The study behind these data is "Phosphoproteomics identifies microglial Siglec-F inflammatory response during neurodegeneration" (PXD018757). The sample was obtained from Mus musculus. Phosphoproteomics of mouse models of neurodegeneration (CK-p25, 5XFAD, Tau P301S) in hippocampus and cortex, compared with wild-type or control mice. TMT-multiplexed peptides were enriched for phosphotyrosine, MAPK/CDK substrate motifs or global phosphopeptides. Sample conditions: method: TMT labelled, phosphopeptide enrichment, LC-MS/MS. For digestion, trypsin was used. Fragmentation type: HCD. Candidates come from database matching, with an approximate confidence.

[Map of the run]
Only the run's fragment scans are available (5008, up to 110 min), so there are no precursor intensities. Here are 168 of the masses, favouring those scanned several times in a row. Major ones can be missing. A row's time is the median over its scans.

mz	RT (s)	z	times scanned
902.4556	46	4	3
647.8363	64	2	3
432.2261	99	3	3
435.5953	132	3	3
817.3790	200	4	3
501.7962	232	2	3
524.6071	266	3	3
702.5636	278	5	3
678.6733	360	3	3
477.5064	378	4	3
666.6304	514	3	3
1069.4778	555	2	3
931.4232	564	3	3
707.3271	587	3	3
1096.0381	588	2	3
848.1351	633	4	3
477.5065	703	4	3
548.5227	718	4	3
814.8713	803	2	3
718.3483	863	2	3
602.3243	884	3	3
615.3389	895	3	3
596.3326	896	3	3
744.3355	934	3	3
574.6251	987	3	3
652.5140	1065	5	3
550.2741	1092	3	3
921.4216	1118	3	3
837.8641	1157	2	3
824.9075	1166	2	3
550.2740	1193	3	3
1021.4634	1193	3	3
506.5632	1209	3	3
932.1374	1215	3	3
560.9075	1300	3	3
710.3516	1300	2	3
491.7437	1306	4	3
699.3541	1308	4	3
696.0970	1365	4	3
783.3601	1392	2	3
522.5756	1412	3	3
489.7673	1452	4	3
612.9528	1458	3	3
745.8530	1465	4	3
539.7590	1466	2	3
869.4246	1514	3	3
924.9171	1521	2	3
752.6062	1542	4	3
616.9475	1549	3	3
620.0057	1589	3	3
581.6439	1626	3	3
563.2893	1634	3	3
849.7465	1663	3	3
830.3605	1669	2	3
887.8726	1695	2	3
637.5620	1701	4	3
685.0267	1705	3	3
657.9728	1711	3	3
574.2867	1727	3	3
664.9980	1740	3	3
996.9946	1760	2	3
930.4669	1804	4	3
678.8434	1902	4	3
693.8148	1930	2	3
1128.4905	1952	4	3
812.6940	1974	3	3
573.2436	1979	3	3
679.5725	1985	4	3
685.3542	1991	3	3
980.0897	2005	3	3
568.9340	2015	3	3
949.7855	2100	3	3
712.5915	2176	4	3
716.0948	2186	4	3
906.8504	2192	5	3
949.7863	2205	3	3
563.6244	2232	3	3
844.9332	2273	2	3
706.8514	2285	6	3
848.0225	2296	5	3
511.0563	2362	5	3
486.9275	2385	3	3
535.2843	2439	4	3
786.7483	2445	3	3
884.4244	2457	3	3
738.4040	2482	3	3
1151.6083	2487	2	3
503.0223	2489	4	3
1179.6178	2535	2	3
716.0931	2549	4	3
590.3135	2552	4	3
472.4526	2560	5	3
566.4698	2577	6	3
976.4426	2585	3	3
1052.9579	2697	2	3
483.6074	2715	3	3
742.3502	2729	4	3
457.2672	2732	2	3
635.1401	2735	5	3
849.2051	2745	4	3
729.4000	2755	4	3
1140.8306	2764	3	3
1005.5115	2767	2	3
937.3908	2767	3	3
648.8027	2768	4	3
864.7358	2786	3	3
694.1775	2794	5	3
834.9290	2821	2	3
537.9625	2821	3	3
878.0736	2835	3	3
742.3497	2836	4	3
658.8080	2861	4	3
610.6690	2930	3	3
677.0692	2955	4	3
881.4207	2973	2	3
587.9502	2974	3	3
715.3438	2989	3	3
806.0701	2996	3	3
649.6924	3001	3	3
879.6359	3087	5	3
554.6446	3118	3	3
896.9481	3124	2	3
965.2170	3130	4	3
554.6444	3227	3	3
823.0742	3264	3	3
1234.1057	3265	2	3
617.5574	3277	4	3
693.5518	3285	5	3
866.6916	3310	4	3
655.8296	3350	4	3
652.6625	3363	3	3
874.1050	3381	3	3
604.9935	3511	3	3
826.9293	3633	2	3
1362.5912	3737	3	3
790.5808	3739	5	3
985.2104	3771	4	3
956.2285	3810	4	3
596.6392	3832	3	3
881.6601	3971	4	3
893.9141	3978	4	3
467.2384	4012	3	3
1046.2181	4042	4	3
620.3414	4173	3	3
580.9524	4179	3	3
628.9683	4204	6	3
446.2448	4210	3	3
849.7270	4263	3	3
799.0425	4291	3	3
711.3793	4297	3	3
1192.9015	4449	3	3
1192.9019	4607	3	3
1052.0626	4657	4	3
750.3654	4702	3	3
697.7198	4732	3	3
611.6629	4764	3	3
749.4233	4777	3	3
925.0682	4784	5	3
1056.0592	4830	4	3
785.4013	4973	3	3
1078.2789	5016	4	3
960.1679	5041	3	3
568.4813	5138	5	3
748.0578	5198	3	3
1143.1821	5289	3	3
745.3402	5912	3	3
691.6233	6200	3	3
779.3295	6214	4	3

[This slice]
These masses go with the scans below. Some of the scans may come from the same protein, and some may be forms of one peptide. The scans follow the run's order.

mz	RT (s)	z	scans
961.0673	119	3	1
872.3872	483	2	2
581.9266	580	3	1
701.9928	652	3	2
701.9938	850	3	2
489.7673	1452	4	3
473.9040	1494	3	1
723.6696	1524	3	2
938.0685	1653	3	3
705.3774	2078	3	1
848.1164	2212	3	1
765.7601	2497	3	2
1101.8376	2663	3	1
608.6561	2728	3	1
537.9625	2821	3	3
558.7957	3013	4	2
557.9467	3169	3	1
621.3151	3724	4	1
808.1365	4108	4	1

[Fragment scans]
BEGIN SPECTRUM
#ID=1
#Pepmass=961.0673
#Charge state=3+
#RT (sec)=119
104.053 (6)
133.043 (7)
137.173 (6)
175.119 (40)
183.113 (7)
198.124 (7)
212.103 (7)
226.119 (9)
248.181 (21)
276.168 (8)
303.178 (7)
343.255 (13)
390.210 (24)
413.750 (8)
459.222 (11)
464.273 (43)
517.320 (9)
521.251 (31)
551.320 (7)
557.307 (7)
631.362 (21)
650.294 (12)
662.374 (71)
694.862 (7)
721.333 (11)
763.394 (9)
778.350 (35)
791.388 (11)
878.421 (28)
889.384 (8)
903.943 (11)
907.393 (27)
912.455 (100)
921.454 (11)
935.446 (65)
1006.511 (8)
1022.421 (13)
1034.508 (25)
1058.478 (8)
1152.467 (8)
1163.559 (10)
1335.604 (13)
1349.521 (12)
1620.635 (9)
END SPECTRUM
Fragment annotation:
  175.119 y_1 +R
  303.178 y_2 +Q
  390.210 y_3 +S
  521.251 y_4 +M
  650.294 y_5 +E
  721.333 y_6 +A
  778.350 y_7 +G
  907.393 y_8 +E
  1022.421 y_9 +D
  343.255 b_1 +(tmt)-L
  517.320 b_3 +SS
  631.362 b_4 +N
  791.388 b_5 +C(cam)
  878.421 b_6 +S
  935.446 b_7 +G
  1034.508 b_8 +V
  1163.559 b_9 +E
  1335.604 b_11 +GD
  889.384 y_8-H2O
  1349.521 y_12-H3PO4
  1620.635 y_15-H3PO4
  763.394 a_5
  104.053 imm. M
  133.043 imm. C(cam)
Sequences that fit:
* (tmt)-LSSNC(cam)SGVEGDVT(ph)DEDEGAEMSQR	99%

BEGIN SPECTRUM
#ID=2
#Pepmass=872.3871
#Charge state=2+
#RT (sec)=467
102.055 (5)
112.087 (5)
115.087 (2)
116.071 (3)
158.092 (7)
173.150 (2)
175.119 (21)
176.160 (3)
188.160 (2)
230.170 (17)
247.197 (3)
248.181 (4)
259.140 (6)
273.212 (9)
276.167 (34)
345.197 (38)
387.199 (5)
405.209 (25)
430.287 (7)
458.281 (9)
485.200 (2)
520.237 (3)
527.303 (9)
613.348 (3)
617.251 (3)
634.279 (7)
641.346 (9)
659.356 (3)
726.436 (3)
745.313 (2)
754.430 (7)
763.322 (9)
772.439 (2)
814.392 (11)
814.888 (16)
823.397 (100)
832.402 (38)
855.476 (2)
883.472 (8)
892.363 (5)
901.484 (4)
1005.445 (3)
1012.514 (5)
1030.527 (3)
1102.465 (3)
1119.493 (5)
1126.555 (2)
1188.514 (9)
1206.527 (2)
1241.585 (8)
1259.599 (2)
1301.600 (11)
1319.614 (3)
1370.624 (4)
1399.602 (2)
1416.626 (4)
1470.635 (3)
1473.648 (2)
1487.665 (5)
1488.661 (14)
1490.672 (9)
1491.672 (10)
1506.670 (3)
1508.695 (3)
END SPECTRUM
Fragment annotation:
  175.119 y_1 +R
  276.167 y_2 +T
  405.209 y_3 +E
  520.237 y_4 +D
  634.279 y_5 +N
  763.322 y_6 +E
  892.363 y_7 +E
  1005.445 y_8 +L
  1119.493 y_9 +N
  345.197 b_1 +(tmt)-D
  458.281 b_2 +I
  158.092 y_1-NH3
  259.140 y_2-NH3
  387.199 y_3-H2O
  617.251 y_5-NH3
  745.313 y_6-H2O
  1102.465 y_9-NH3
  1188.514 y_10-H3PO4
  1301.600 y_11-H3PO4
  527.303 b_3-H3PO4
  641.346 b_4-H3PO4
  754.430 b_5-H3PO4
  883.472 b_6-H3PO4
  1012.514 b_7-H3PO4
  1126.555 b_8-H3PO4
  1206.527 b_8-H2O
  1241.585 b_9-H3PO4
  1370.624 b_10-H3PO4
  430.287 a_2
  823.397 precursor-H3PO4++
  102.055 imm. E
  112.087 imm. R-NH3
  230.170 tag ion
Sequences that fit:
* (tmt)-DIS(ph)NLEENDETR	99%

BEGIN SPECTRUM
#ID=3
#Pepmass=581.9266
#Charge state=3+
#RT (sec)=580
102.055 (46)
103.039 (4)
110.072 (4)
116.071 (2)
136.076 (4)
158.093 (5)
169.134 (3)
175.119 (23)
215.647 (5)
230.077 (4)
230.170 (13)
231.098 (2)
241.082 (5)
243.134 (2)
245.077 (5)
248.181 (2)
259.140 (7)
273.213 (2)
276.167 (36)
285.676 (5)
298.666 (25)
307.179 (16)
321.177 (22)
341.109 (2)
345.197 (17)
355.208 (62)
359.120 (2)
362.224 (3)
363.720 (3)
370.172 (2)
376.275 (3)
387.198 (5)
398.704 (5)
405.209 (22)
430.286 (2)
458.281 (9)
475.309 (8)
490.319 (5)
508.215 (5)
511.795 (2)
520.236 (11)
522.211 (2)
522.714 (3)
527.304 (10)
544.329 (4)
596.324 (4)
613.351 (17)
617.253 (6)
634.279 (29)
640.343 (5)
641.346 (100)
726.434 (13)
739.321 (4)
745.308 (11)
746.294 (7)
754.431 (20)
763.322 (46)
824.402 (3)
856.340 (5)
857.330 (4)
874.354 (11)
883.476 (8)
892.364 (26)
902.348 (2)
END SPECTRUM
Same neutral mass as scan 2, at another charge, but 2 min later. Recurring here: that scan's b_2, y_1, y_2, y_3, y_4, y_5, y_6 and y_7.
Fragment annotation:
  175.119 y_1 +R
  276.167 y_2 +T
  405.209 y_3 +E
  520.236 y_4 +D
  634.279 y_5 +N
  763.322 y_6 +E
  892.364 y_7 +E
  345.197 b_1 +(tmt)-D
  458.281 b_2 +I
  739.321 b_4 +S(ph)N
  158.093 y_1-NH3
  259.140 y_2-NH3
  387.198 y_3-H2O
  617.253 y_5-NH3
  745.308 y_6-H2O
  746.294 y_6-NH3
  874.354 y_7-H2O
  527.304 b_3-H3PO4
  641.346 b_4-H3PO4
  754.431 b_5-H3PO4
  883.476 b_6-H3PO4
  430.286 a_2
  230.077 internal ND
  231.098 internal ET
  243.134 internal LE
  245.077 internal DE
  341.109 internal END-H2O
  359.120 internal END
  508.215 internal IS(ph)NL
  102.055 imm. E
  230.170 tag ion
Sequences that fit:
* (tmt)-DIS(ph)NLEENDETR	99%

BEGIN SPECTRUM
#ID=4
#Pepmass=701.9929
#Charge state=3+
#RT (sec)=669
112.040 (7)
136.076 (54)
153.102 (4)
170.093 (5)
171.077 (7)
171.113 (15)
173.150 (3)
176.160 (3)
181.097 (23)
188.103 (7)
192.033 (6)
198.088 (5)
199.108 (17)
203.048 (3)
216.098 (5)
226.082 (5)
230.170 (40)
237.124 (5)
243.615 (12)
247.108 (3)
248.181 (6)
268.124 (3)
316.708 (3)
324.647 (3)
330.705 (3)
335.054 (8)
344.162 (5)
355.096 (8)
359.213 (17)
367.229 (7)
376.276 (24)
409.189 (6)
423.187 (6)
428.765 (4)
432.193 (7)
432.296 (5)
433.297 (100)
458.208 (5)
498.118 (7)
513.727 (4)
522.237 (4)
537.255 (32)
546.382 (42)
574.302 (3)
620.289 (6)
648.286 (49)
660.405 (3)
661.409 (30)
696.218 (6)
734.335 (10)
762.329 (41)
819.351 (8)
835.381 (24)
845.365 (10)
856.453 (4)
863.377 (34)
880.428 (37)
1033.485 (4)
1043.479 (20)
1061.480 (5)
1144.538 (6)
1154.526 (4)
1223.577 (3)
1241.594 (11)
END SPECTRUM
Fragment annotation:
  376.276 y_1 +K(tmt)
  660.405 y_3 +FH
  330.705 y_3++
  845.365 b_7-H3PO4
  1043.479 b_9-H3PO4
  230.170 tag ion
Sequences that fit:
* (ac)-S(ph)EQEVTFPTM(ox)RFHK(tmt)	45%
* (ac)-SEQEVTFPT(ph)M(ox)RFHK(tmt)	25%
* (ac)-SEQEVT(ph)FPTM(ox)RFHK(tmt)	10%
Localization is not certain.

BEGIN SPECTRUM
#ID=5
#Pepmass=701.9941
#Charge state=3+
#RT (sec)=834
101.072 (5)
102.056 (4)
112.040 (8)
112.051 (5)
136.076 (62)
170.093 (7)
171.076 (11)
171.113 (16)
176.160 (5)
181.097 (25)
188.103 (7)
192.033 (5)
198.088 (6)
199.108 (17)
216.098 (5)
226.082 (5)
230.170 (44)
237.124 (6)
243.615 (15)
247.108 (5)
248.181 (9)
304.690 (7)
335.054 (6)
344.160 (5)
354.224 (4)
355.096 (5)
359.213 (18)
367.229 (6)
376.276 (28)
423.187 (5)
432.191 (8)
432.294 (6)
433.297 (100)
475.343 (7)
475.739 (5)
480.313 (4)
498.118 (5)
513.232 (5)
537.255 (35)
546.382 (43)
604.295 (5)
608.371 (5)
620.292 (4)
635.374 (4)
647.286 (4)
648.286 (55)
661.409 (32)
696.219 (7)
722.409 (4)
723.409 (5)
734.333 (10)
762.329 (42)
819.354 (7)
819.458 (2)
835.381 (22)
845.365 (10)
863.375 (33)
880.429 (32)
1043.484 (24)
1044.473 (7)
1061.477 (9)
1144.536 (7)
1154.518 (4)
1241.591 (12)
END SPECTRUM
Fragment annotation:
  376.276 y_1 +K(tmt)
  845.365 b_7-H3PO4
  1043.484 b_9-H3PO4
  101.072 imm. Q
  102.056 imm. E
  230.170 tag ion
Sequences that fit:
* (ac)-S(ph)EQEVTFPTM(ox)RFHK(tmt)	30%
* (ac)-SEQEVT(ph)FPTM(ox)RFHK(tmt)	15%
* (ac)-SEQEVTFPT(ph)M(ox)RFHK(tmt)	15%
Localization is not certain.

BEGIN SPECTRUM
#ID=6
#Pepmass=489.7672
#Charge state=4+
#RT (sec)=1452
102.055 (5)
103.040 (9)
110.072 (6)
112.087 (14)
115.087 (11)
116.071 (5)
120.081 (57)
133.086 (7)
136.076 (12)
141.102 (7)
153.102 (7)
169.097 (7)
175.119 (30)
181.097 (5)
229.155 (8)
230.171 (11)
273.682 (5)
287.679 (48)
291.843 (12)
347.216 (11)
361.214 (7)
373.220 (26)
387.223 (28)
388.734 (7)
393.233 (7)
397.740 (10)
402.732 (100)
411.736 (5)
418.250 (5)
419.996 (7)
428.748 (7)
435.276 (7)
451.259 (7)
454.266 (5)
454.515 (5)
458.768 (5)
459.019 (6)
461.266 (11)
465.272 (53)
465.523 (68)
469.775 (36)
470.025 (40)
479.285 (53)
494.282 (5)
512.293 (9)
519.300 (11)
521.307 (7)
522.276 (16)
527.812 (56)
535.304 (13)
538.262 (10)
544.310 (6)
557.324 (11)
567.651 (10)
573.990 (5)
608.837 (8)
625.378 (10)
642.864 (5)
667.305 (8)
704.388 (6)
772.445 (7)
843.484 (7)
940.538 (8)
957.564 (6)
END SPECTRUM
Fragment annotation:
  175.119 y_1 +R
  373.220 y_3 +PT
  957.564 y_8
  479.285 y_8++
  527.812 y_9++ +P
  418.250 b_2 +(tmt)-TS
  287.679 b_3++ +R
  361.214 b_4++ +F
  512.293 y_4-NH3
  625.378 y_5-NH3
  772.445 y_6-NH3
  843.484 y_7-NH3
  940.538 y_8-NH3
  519.300 y_9-NH3++
  642.864 y_11-H3PO4++
  557.324 b_3-NH3
  704.388 b_4-NH3
  402.732 b_5-H3PO4++
  451.259 b_6-H3PO4++
  535.304 b_8-H3PO4++
  608.837 b_9-H3PO4++
  465.272 precursor-H3PO4++++
  141.102 internal PA-CO
  169.097 internal PA
  112.087 imm. R-NH3
  120.081 imm. F
  230.171 tag ion
  465.523 precursor-H3PO4++++ isotope
Sequences that fit:
* (tmt)-TSRFT(ph)PPAFIRPTR	99%

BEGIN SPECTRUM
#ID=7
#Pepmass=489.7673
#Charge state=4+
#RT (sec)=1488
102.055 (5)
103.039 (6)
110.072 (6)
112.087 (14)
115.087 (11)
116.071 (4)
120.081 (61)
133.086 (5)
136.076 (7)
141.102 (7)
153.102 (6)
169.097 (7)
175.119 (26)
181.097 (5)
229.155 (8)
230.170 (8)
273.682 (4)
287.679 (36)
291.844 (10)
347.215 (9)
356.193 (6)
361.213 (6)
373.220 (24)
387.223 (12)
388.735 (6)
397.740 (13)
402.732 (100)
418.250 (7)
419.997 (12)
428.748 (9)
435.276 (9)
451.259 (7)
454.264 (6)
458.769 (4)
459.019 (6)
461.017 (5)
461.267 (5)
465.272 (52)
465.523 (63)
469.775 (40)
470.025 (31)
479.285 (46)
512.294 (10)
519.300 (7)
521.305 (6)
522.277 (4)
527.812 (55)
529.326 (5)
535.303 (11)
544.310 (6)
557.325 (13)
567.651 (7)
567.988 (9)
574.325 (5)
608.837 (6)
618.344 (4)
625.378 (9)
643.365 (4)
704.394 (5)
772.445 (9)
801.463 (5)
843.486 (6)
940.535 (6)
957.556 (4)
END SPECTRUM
The same precursor as scan 6. Recurring here: scan 6's b_2, b_3++, b_4++, y_1, y_3, y_8, y_8++ and y_9++.
Fragment annotation:
  175.119 y_1 +R
  373.220 y_3 +PT
  529.326 y_4 +R
  957.556 y_8
  479.285 y_8++
  527.812 y_9++ +P
  418.250 b_2 +(tmt)-TS
  287.679 b_3++ +R
  361.213 b_4++ +F
  356.193 y_3-NH3
  512.294 y_4-NH3
  625.378 y_5-NH3
  772.445 y_6-NH3
  843.486 y_7-NH3
  940.535 y_8-NH3
  519.300 y_9-NH3++
  557.325 b_3-NH3
  704.394 b_4-NH3
  402.732 b_5-H3PO4++
  451.259 b_6-H3PO4++
  535.303 b_8-H3PO4++
  608.837 b_9-H3PO4++
  465.272 precursor-H3PO4++++
  141.102 internal PA-CO
  169.097 internal PA
  112.087 imm. R-NH3
  120.081 imm. F
  230.170 tag ion
  465.523 precursor-H3PO4++++ isotope
Sequences that fit:
* (tmt)-TSRFT(ph)PPAFIRPTR	99%

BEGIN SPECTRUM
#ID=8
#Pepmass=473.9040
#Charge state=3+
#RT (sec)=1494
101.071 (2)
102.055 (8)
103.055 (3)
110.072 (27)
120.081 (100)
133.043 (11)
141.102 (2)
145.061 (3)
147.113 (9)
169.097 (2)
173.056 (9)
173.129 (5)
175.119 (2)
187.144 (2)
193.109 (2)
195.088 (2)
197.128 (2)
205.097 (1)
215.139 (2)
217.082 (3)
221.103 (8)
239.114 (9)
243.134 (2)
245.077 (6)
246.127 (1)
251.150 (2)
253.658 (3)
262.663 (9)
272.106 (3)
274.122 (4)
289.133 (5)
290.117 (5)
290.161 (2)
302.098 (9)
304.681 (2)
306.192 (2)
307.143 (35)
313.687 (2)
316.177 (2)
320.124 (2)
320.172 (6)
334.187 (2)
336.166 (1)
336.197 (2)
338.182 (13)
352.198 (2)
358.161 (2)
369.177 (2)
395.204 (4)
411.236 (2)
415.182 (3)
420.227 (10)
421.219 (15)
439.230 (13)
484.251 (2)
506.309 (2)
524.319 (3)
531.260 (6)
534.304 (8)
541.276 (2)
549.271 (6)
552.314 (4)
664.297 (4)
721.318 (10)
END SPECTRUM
Fragment annotation: none
Sequences that fit: not identified

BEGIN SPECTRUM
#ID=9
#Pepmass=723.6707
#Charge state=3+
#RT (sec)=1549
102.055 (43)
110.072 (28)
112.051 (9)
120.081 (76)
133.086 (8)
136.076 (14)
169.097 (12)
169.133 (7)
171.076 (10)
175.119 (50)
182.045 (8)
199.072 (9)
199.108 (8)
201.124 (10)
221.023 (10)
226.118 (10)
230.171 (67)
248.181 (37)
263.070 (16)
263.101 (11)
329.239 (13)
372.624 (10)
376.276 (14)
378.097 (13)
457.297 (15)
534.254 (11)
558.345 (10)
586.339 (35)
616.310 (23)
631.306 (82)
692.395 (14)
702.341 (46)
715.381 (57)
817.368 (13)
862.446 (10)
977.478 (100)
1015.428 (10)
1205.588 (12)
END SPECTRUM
Fragment annotation:
  175.119 y_1 +R
  534.254 y_4 +ETE
  631.306 y_5 +P
  702.341 y_6 +A
  817.368 y_7 +D
  329.239 b_1 +(tmt)-V
  457.297 b_2 +Q
  586.339 b_3 +E
  715.381 b_4 +E
  862.446 b_5 +F
  977.478 b_6 +D
  1205.588 b_8 +ID
  1015.428 y_9-CH4SO
  558.345 a_3
  169.097 internal AP
  263.070 internal DM(ox)
  263.101 internal FD
  378.097 internal DM(ox)D
  102.055 imm. E
  120.081 imm. F
  230.171 tag ion
Sequences that fit:
* (tmt)-VQEEFDIDM(ox)DAPETER	99%

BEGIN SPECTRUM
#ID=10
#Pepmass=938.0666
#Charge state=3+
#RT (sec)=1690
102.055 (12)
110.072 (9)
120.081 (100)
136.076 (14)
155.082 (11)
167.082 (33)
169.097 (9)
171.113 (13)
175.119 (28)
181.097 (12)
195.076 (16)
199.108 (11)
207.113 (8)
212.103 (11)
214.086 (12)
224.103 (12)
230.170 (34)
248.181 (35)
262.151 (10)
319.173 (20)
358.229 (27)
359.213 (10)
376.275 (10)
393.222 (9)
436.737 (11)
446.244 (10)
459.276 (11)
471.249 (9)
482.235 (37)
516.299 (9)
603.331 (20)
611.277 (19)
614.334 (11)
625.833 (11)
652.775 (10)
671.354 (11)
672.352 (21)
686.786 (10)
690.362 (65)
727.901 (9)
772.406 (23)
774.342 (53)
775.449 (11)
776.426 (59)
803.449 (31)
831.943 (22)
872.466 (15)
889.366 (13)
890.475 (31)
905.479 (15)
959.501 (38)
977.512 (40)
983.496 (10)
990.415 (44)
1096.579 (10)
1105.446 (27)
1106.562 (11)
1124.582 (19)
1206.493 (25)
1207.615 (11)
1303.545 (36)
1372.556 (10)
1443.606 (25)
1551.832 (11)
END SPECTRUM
Fragment annotation:
  175.119 y_1 +R
  262.151 y_2 +S
  319.173 y_3 +G
  482.235 y_4 +Y
  611.277 y_5 +E
  774.342 y_6 +Y
  889.366 y_7 +D
  990.415 y_8 +T
  1105.446 y_9 +D
  1206.493 y_10 +T
  1303.545 y_11 +P
  358.229 b_1 +(tmt)-Q
  459.276 b_2 +T
  516.299 b_3 +G
  603.331 b_4 +S
  690.362 b_5 +S
  803.449 b_6 +L
  890.475 b_7 +S
  977.512 b_8 +S
  1124.582 b_9 +F
  1372.556 y_12-H3PO4
  686.786 y_12-H3PO4++
  1443.606 y_13-H3PO4
  672.352 b_5-H2O
  872.466 b_7-H2O
  959.501 b_8-H2O
  1106.562 b_9-H2O
  1207.615 b_10-CH4SO
  775.449 a_6
  1096.579 a_9
  171.113 internal PT-CO
  181.097 internal PT-H2O
  199.108 internal PT
  102.055 imm. E
  120.081 imm. F
  136.076 imm. Y
  230.170 tag ion
Sequences that fit:
* (tmt)-QTGSSLSSFM(ox)AS(ph)PTDTDYEYGSR	99%

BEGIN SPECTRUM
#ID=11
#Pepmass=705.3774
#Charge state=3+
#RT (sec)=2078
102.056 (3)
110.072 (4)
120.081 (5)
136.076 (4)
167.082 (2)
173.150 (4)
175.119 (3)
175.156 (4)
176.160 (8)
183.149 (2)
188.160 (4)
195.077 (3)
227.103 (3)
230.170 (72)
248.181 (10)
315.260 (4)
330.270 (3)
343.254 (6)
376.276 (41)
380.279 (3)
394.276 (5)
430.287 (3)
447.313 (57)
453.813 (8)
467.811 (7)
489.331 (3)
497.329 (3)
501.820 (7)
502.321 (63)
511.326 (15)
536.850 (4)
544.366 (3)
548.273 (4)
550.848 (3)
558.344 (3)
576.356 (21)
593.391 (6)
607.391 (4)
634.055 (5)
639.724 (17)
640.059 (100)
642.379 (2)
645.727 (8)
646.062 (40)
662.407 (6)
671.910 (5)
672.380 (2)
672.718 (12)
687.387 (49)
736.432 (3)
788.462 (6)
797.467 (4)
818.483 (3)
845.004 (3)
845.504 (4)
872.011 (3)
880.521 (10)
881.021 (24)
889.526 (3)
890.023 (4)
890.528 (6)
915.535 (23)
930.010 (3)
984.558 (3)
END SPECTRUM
Fragment annotation: none
Sequences that fit: none found

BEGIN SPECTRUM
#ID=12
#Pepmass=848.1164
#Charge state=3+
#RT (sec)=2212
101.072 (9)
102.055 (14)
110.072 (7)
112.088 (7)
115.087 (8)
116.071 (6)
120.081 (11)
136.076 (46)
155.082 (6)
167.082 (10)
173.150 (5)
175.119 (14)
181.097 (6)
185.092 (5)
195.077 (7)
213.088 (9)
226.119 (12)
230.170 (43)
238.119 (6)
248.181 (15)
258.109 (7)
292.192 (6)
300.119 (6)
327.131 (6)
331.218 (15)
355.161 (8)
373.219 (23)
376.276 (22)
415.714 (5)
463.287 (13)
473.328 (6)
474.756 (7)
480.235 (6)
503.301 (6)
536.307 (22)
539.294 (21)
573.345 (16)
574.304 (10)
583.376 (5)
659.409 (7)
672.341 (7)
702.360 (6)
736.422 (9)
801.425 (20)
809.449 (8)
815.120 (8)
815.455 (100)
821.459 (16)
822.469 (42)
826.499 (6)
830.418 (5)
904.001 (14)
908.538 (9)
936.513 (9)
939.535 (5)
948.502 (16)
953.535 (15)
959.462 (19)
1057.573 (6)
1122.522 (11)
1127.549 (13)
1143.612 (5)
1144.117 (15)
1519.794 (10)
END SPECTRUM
Fragment annotation:
  175.119 y_1 +R
  373.219 y_3 +PT
  331.218 b_1 +(tmt)-T
  573.345 b_3 +LE
  463.287 b_6++ +PVR
  659.409 b_10++
  822.469 b_13++ +PND
  904.001 b_14++ +Y
  953.535 b_15++ +V
  539.294 y_5-H3PO4
  801.425 y_7-H3PO4
  1127.549 y_10-H3PO4
  1519.794 y_14-H3PO4
  936.513 y_17-H3PO4++
  1057.573 y_19-H3PO4++
  908.538 b_6-NH3
  503.301 b_7-NH3++
  815.455 precursor-H3PO4+++
  327.131 internal PND
  102.055 imm. E
  112.088 imm. R-NH3
  136.076 imm. Y
  230.170 tag ion
Sequences that fit:
* (tmt)-TLEPVRPPVVPNDYVPS(ph)PTR	90%

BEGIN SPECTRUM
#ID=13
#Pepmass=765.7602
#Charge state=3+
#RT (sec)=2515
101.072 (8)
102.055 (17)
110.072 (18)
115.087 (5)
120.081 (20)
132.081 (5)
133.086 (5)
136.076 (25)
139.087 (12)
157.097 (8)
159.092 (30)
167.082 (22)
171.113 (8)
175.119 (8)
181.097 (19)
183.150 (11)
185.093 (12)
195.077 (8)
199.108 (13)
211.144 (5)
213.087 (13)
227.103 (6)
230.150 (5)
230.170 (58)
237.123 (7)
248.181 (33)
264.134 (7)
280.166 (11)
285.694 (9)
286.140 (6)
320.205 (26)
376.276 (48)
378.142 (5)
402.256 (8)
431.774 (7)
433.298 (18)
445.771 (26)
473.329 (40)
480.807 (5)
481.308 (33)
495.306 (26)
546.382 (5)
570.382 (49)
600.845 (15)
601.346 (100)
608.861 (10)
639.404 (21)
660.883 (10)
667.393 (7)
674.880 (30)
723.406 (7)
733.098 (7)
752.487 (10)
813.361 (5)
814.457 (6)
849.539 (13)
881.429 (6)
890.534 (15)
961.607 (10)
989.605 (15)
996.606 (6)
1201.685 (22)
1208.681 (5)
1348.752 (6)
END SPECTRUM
Fragment annotation:
  376.276 y_1 +K(tmt)
  473.329 y_2 +P
  570.382 y_3 +P
  285.694 y_3++
  402.256 b_3++ +(tmt)-SK(tmt)E
  890.534 b_4 +S
  445.771 b_4++
  989.605 b_5 +V
  495.306 b_5++
  1201.685 b_7 +PD
  601.346 b_7++
  1348.752 b_8 +F
  674.880 b_8++
  723.406 b_9++ +P
  639.404 y_4-H3PO4
  320.205 y_4-H3PO4++
  752.487 y_5-H3PO4
  849.539 y_6-H3PO4
  996.606 y_7-H3PO4
  1208.681 y_9-H3PO4
  814.457 b_11-H3PO4++
  961.607 a_5
  733.098 precursor-H3PO4+++
  183.150 internal PL-CO
  185.093 internal PD-CO
  211.144 internal PL
  213.087 internal PD
  378.142 internal PLS(ph)
  102.055 imm. E
  120.081 imm. F
  230.170 tag ion
Sequences that fit:
* (tmt)-SK(tmt)ESVPDFPLS(ph)PPK(tmt)	99%

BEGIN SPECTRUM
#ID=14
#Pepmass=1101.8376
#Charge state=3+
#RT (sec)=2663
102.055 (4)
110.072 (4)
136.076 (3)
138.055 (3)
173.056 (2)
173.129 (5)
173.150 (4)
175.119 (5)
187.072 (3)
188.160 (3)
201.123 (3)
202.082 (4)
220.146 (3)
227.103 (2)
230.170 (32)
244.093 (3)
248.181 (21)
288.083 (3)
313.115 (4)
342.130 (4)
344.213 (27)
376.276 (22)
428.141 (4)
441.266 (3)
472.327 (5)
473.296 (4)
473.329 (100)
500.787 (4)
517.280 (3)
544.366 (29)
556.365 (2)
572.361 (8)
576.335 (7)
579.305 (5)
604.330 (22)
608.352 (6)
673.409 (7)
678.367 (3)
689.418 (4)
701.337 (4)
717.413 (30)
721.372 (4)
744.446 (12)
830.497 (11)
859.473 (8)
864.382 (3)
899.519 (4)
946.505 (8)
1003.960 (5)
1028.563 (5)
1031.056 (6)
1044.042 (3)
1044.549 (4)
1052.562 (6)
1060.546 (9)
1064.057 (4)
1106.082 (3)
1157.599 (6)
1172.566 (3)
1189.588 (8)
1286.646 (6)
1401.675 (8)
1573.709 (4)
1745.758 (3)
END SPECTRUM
Fragment annotation:
  376.276 y_1 +K(tmt)
  473.329 y_2 +P
  544.366 y_3 +A
  673.409 y_4 +E
  744.446 y_5 +A
  859.473 y_6 +D
  946.505 y_7 +S
  1060.546 y_8 +N
  1189.588 y_9 +E
  344.213 b_1 +(tmt)-N
  441.266 b_2 +P
  604.330 b_3 +Y
  717.413 b_4 +L
  830.497 b_5 +L
  1172.566 y_9-NH3
  899.519 b_6-H3PO4
  1028.563 b_7-H3PO4
  1157.599 b_8-H3PO4
  1286.646 b_9-H3PO4
  1401.675 b_10-H3PO4
  1745.758 b_14-H3PO4
  576.335 a_3
  689.418 a_4
  173.056 internal DG
  173.129 internal SI-CO
  187.072 internal DA
  201.123 internal SI
  202.082 internal NS
  244.093 internal EN
  288.083 internal DGD
  102.055 imm. E
  136.076 imm. Y
  230.170 tag ion
Sequences that fit:
* (tmt)-NPYLLS(ph)EEEDGDGDASIENSDAEAPK(tmt)	99%

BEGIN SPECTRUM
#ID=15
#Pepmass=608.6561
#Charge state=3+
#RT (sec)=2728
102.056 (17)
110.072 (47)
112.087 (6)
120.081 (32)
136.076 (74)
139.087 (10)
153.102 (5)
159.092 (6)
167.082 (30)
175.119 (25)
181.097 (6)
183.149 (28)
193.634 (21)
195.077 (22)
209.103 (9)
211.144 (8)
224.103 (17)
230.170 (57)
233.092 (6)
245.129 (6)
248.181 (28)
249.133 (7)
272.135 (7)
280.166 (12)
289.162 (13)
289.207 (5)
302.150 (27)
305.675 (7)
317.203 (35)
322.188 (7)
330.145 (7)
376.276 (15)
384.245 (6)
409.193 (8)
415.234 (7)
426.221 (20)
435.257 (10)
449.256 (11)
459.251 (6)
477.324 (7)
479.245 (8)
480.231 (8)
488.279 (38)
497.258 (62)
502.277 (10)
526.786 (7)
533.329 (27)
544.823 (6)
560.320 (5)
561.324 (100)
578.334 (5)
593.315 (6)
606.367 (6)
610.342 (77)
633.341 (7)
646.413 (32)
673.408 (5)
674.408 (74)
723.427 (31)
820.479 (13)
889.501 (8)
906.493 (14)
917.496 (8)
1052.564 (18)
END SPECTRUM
Fragment annotation:
  175.119 y_1 +R
  289.162 y_2 +N
  426.221 y_3 +H
  497.258 y_4 +A
  249.133 y_4++
  610.342 y_5 +I
  305.675 y_5++
  723.427 y_6 +I
  820.479 y_7 +P
  317.203 b_1 +(tmt)-S
  561.324 b_3 +PF
  674.408 b_4 +I
  272.135 y_2-NH3
  409.193 y_3-NH3
  479.245 y_4-H2O
  480.231 y_4-NH3
  593.315 y_5-NH3
  889.501 y_8-H3PO4
  1052.564 y_9-H3PO4
  526.786 y_9-H3PO4++
  906.493 b_6-H3PO4
  289.207 a_1
  533.329 a_3
  646.413 a_4
  183.149 internal PI-CO
  209.103 internal AH
  211.144 internal PI
  245.129 internal PF
  322.188 internal IAH
  110.072 imm. H
  112.087 imm. R-NH3
  120.081 imm. F
  136.076 imm. Y
  230.170 tag ion
Sequences that fit:
* (tmt)-SPFIYS(ph)PIIAHNR	99%

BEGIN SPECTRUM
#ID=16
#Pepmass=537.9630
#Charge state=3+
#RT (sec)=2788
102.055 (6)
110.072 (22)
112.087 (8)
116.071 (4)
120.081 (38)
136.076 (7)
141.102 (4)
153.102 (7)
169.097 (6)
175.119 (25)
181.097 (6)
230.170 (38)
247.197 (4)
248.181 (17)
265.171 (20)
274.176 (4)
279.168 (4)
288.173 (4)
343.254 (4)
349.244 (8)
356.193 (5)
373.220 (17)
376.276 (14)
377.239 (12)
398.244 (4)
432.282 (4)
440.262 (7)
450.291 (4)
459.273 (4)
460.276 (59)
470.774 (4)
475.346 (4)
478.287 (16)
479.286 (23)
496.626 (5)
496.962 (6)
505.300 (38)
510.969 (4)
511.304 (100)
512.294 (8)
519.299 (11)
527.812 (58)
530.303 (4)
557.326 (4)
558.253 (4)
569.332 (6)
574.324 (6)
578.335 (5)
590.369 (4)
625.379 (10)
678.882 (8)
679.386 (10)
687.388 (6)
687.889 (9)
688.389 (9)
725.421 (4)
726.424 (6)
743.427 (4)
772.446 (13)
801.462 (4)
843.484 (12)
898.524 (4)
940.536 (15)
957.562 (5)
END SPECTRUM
Compared with scan 6, the neutral mass is about 344.17 Da lighter. Recurring here: scan 6's y_1, y_3, y_8, y_8++ and y_9++.
Fragment annotation:
  175.119 y_1 +R
  373.220 y_3 +PT
  957.562 y_8
  479.286 y_8++
  527.812 y_9++ +P
  377.239 b_1 +(tmt)-F
  558.253 b_2 +T(ph)
  356.193 y_3-NH3
  512.294 y_4-NH3
  625.379 y_5-NH3
  772.446 y_6-NH3
  843.484 y_7-NH3
  940.536 y_8-NH3
  470.774 y_8-NH3++
  519.299 y_9-NH3++
  569.332 y_10-H3PO4++
  460.276 b_2-H3PO4
  557.326 b_3-H3PO4
  725.421 b_5-H3PO4
  349.244 a_1
  505.300 precursor-H3PO4+++
  141.102 internal PA-CO
  169.097 internal PA
  112.087 imm. R-NH3
  120.081 imm. F
  230.170 tag ion
Sequences that fit:
* (tmt)-FT(ph)PPAFIRPTR	99%

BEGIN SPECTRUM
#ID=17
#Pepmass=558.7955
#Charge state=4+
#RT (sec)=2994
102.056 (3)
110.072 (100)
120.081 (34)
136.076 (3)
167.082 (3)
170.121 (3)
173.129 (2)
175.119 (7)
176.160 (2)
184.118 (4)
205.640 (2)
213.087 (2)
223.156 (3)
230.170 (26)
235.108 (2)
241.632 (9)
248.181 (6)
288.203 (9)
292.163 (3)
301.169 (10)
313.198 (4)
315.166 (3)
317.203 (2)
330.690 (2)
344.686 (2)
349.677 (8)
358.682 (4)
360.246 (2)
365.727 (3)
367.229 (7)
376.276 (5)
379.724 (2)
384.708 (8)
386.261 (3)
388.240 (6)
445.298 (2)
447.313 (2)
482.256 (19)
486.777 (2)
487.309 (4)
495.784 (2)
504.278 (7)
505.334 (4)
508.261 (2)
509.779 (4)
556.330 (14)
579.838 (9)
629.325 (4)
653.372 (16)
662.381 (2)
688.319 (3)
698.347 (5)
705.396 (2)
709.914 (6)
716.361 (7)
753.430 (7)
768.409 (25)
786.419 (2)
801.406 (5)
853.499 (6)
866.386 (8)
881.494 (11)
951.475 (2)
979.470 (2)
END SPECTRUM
Fragment annotation:
  175.119 y_1 +R
  288.203 y_2 +I
  504.278 y_4 +SE
  367.229 b_1 +(tmt)-H
  184.118 b_1++
  482.256 b_2 +D
  241.632 b_2++
  629.325 b_3 +F
  315.166 b_3++
  716.361 b_4 +S
  358.682 b_4++
  801.406 y_7-H3PO4
  579.838 y_8-H3PO4++
  653.372 y_9-H3PO4++
  709.914 y_10-H3PO4++
  753.430 y_11-H3PO4++
  698.347 b_4-H2O
  349.677 b_4-H2O++
  235.108 internal FS
  505.334 internal FK(tmt)
  102.056 imm. E
  110.072 imm. H
  120.081 imm. F
  230.170 tag ion
Sequences that fit:
* (tmt)-HDFSLFK(tmt)LS(ph)DSEIR	98%

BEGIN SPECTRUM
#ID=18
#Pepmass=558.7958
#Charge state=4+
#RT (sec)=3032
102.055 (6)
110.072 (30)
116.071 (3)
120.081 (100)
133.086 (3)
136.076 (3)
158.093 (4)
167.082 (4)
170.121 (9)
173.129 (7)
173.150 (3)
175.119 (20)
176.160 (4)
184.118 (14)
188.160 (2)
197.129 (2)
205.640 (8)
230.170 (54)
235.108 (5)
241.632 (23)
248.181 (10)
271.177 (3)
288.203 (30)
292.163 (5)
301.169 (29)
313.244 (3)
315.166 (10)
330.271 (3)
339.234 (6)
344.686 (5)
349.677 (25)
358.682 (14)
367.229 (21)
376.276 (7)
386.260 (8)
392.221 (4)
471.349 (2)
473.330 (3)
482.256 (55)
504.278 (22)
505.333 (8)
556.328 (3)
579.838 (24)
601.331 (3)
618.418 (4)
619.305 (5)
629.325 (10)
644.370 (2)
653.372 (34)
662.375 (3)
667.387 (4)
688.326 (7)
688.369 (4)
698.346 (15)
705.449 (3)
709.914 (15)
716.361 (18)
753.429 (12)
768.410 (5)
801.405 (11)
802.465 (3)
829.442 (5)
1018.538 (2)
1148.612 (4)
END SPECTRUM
Same precursor as scan 17. Shared peaks include that scan's b_2++, b_3, b_3++, b_4, b_4++, y_1, y_2 and y_4.
Fragment annotation:
  175.119 y_1 +R
  288.203 y_2 +I
  504.278 y_4 +SE
  619.305 y_5 +D
  367.229 b_1 +(tmt)-H
  184.118 b_1++
  482.256 b_2 +D
  241.632 b_2++
  629.325 b_3 +F
  315.166 b_3++
  716.361 b_4 +S
  358.682 b_4++
  829.442 b_5 +L
  667.387 b_7++ +FK(tmt)
  158.093 y_1-NH3
  271.177 y_2-NH3
  688.326 y_6-H3PO4
  801.405 y_7-H3PO4
  579.838 y_8-H3PO4++
  653.372 y_9-H3PO4++
  709.914 y_10-H3PO4++
  753.429 y_11-H3PO4++
  698.346 b_4-H2O
  349.677 b_4-H2O++
  339.234 a_1
  601.331 a_3
  235.108 internal FS
  471.349 internal K(tmt)L
  505.333 internal FK(tmt)
  618.418 internal LFK(tmt)
  705.449 internal SLFK(tmt)
  102.055 imm. E
  110.072 imm. H
  120.081 imm. F
  230.170 tag ion
Sequences that fit:
* (tmt)-HDFSLFK(tmt)LS(ph)DSEIR	99%

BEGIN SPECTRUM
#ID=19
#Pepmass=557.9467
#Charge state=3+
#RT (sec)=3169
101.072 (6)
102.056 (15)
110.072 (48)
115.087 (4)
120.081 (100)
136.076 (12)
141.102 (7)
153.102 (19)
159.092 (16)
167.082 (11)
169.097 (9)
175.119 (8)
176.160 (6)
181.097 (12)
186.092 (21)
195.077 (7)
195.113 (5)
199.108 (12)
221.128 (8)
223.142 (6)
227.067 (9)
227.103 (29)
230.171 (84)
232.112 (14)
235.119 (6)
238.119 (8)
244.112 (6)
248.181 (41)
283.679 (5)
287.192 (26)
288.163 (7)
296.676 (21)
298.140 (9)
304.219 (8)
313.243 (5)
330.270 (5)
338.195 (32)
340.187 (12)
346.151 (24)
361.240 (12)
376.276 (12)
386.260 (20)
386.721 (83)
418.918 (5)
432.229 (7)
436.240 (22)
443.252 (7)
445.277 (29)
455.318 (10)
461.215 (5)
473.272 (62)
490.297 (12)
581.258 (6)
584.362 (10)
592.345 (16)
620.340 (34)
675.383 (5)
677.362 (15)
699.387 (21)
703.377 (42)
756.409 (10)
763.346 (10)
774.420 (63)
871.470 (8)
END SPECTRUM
Fragment annotation:
  677.362 y_4
  774.420 y_5 +P
  871.470 y_6 +P
  436.240 y_6++
  287.192 b_1 +(tmt)-G
  473.272 b_2 +W
  620.340 b_3 +F
  756.409 y_5-H2O
  703.377 b_4-H3PO4
  445.277 a_2
  592.345 a_3
  584.362 internal PK(tmt)E
  699.387 internal PK(tmt)ED
  102.056 imm. E
  120.081 imm. F
  159.092 imm. W
  230.171 tag ion
Sequences that fit:
* (tmt)-GWFT(ph)PPK(tmt)EDG	99%

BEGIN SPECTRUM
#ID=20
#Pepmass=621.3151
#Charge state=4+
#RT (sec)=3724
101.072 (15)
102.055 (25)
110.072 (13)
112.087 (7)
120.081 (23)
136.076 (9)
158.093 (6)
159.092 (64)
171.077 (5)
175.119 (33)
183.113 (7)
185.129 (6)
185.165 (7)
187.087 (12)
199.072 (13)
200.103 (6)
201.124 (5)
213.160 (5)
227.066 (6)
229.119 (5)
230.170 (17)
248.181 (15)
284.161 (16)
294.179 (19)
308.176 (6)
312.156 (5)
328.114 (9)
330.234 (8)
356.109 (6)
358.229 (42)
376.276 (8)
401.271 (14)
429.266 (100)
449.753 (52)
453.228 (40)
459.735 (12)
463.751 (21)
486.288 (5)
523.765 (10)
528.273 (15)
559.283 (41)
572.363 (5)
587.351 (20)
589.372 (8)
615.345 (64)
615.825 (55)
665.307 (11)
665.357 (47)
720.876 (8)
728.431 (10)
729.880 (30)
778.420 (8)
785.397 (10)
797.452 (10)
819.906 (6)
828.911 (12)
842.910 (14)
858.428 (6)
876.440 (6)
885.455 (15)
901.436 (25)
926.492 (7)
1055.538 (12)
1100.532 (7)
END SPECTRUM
Fragment annotation:
  175.119 y_1 +R
  453.228 y_3 +MF
  665.307 y_5 +PD
  459.735 y_7++ +PR
  523.765 y_8++ +Q
  559.283 y_9++ +A
  615.825 y_10++ +L
  665.357 y_11++ +V
  729.880 y_12++ +E
  358.229 b_1 +(tmt)-Q
  429.266 b_2 +A
  615.345 b_3 +W
  728.431 b_4 +L
  158.093 y_1-NH3
  901.436 y_7-NH3
  1100.532 y_9-NH3
  720.876 y_12-H2O++
  785.397 y_13-H2O++
  828.911 y_14-H3PO4++
  885.455 y_15-H3PO4++
  797.452 b_5-H3PO4
  926.492 b_6-H3PO4
  1055.538 b_7-H3PO4
  330.234 a_1
  401.271 a_2
  587.351 a_3
  185.129 internal LA
  185.165 internal VL-CO
  200.103 internal AQ
  201.124 internal EV-CO
  213.160 internal VL
  229.119 internal EV
  101.072 imm. Q
  102.055 imm. E
  112.087 imm. R-NH3
  120.081 imm. F
  159.092 imm. W
  230.170 tag ion
Sequences that fit:
* (tmt)-QAWLS(ph)EEVLAQPRPDMFR	99%

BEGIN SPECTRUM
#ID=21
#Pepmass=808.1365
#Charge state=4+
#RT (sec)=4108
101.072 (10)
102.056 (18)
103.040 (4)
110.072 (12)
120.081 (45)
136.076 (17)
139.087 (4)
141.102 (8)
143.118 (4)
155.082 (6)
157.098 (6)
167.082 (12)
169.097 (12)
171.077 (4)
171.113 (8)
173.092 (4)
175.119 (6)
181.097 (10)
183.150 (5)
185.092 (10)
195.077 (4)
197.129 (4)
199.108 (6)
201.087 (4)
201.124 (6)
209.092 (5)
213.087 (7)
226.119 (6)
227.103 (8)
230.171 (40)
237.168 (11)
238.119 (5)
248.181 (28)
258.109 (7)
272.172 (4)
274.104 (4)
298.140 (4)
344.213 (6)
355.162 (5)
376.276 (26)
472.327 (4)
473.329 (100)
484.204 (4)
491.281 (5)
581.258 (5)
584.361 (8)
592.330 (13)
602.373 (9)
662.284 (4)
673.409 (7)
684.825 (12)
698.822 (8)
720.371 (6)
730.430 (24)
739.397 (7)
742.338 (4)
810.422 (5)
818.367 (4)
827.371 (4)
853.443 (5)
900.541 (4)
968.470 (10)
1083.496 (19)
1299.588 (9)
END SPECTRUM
Fragment annotation:
  376.276 y_1 +K(tmt)
  473.329 y_2 +P
  237.168 y_2++
  602.373 y_3 +E
  673.409 y_4 +A
  730.430 y_5 +G
  900.541 y_7 +GL
  344.213 b_1 +(tmt)-N
  491.281 b_2 +F
  592.330 b_3 +T
  739.397 b_4 +F
  853.443 b_5 +N
  968.470 b_6 +D
  1083.496 b_7 +D
  584.361 y_3-H2O
  1299.588 b_9-H3PO4
  143.118 internal GL-CO
  157.098 internal PS-CO
  167.082 internal PS-H2O
  171.113 internal GL
  173.092 internal AE-CO
  185.092 internal PS
  199.108 internal EP-CO
  201.087 internal AE
  201.124 internal LS
  209.092 internal EP-H2O
  227.103 internal EP
  258.109 internal GAE
  274.104 internal SAD
  298.140 internal AEP
  355.162 internal GAEP
  102.056 imm. E
  120.081 imm. F
  230.171 tag ion
Sequences that fit:
* (tmt)-NFTFNDDFS(ph)PSSTSSADLSGLGAEPK(tmt)	95%

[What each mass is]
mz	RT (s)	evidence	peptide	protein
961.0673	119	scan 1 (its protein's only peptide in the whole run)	(tmt)-LSSNC(cam)SGVEGDVT(ph)DEDEGAEMSQR	Plcl2 (rests on one peptide)
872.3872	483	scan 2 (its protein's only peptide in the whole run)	(tmt)-DIS(ph)NLEENDETR	Slc6a17 (rests on one peptide)
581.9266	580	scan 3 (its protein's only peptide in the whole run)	(tmt)-DIS(ph)NLEENDETR	Slc6a17 (rests on one peptide)
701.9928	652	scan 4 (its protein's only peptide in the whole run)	(ac)-S(ph)EQEVTFPTM(ox)RFHK(tmt) (site uncertain)	Klra8 (rests on one peptide)
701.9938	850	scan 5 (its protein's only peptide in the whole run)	(ac)-S(ph)EQEVTFPTM(ox)RFHK(tmt) (only a guess)	Klra8, if the peptide is right (rests on one peptide)
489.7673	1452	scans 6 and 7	(tmt)-TSRFT(ph)PPAFIRPTR	Phf24
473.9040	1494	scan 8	unknown	-
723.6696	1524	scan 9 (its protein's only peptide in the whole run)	(tmt)-VQEEFDIDM(ox)DAPETER	Pcp4 (rests on one peptide)
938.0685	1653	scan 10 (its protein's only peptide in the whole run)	(tmt)-QTGSSLSSFM(ox)AS(ph)PTDTDYEYGSR	Tmem198 (rests on one peptide)
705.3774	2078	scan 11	unknown	-
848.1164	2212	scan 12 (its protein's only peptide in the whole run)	(tmt)-TLEPVRPPVVPNDYVPS(ph)PTR	Abi2 (rests on one peptide)
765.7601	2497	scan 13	(tmt)-SK(tmt)ESVPDFPLS(ph)PPK(tmt)	Stmn1
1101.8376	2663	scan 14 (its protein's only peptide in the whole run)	(tmt)-NPYLLS(ph)EEEDGDGDASIENSDAEAPK(tmt)	Nemf (rests on one peptide)
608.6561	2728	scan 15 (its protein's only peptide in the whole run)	(tmt)-SPFIYS(ph)PIIAHNR	Trappc9 (rests on one peptide)
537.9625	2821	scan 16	(tmt)-FT(ph)PPAFIRPTR	Phf24
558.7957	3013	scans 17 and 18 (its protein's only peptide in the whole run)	(tmt)-HDFSLFK(tmt)LS(ph)DSEIR	Cnnm1 (rests on one peptide)
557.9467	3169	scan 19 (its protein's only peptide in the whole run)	(tmt)-GWFT(ph)PPK(tmt)EDG	Expressed sequence AA414768 (A0ABJ3HP67) (rests on one peptide)
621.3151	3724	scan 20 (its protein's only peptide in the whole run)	(tmt)-QAWLS(ph)EEVLAQPRPDMFR	Rgs14 (rests on one peptide)
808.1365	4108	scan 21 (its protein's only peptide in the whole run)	(tmt)-NFTFNDDFS(ph)PSSTSSADLSGLGAEPK(tmt)	Ppp1r9a (rests on one peptide)

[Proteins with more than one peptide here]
- Scans 6, 7 and 16: 2 peptides of PHD finger protein 24 (Phf24, Q80TL4). These scans cover residues 96-109 of its 400 residues.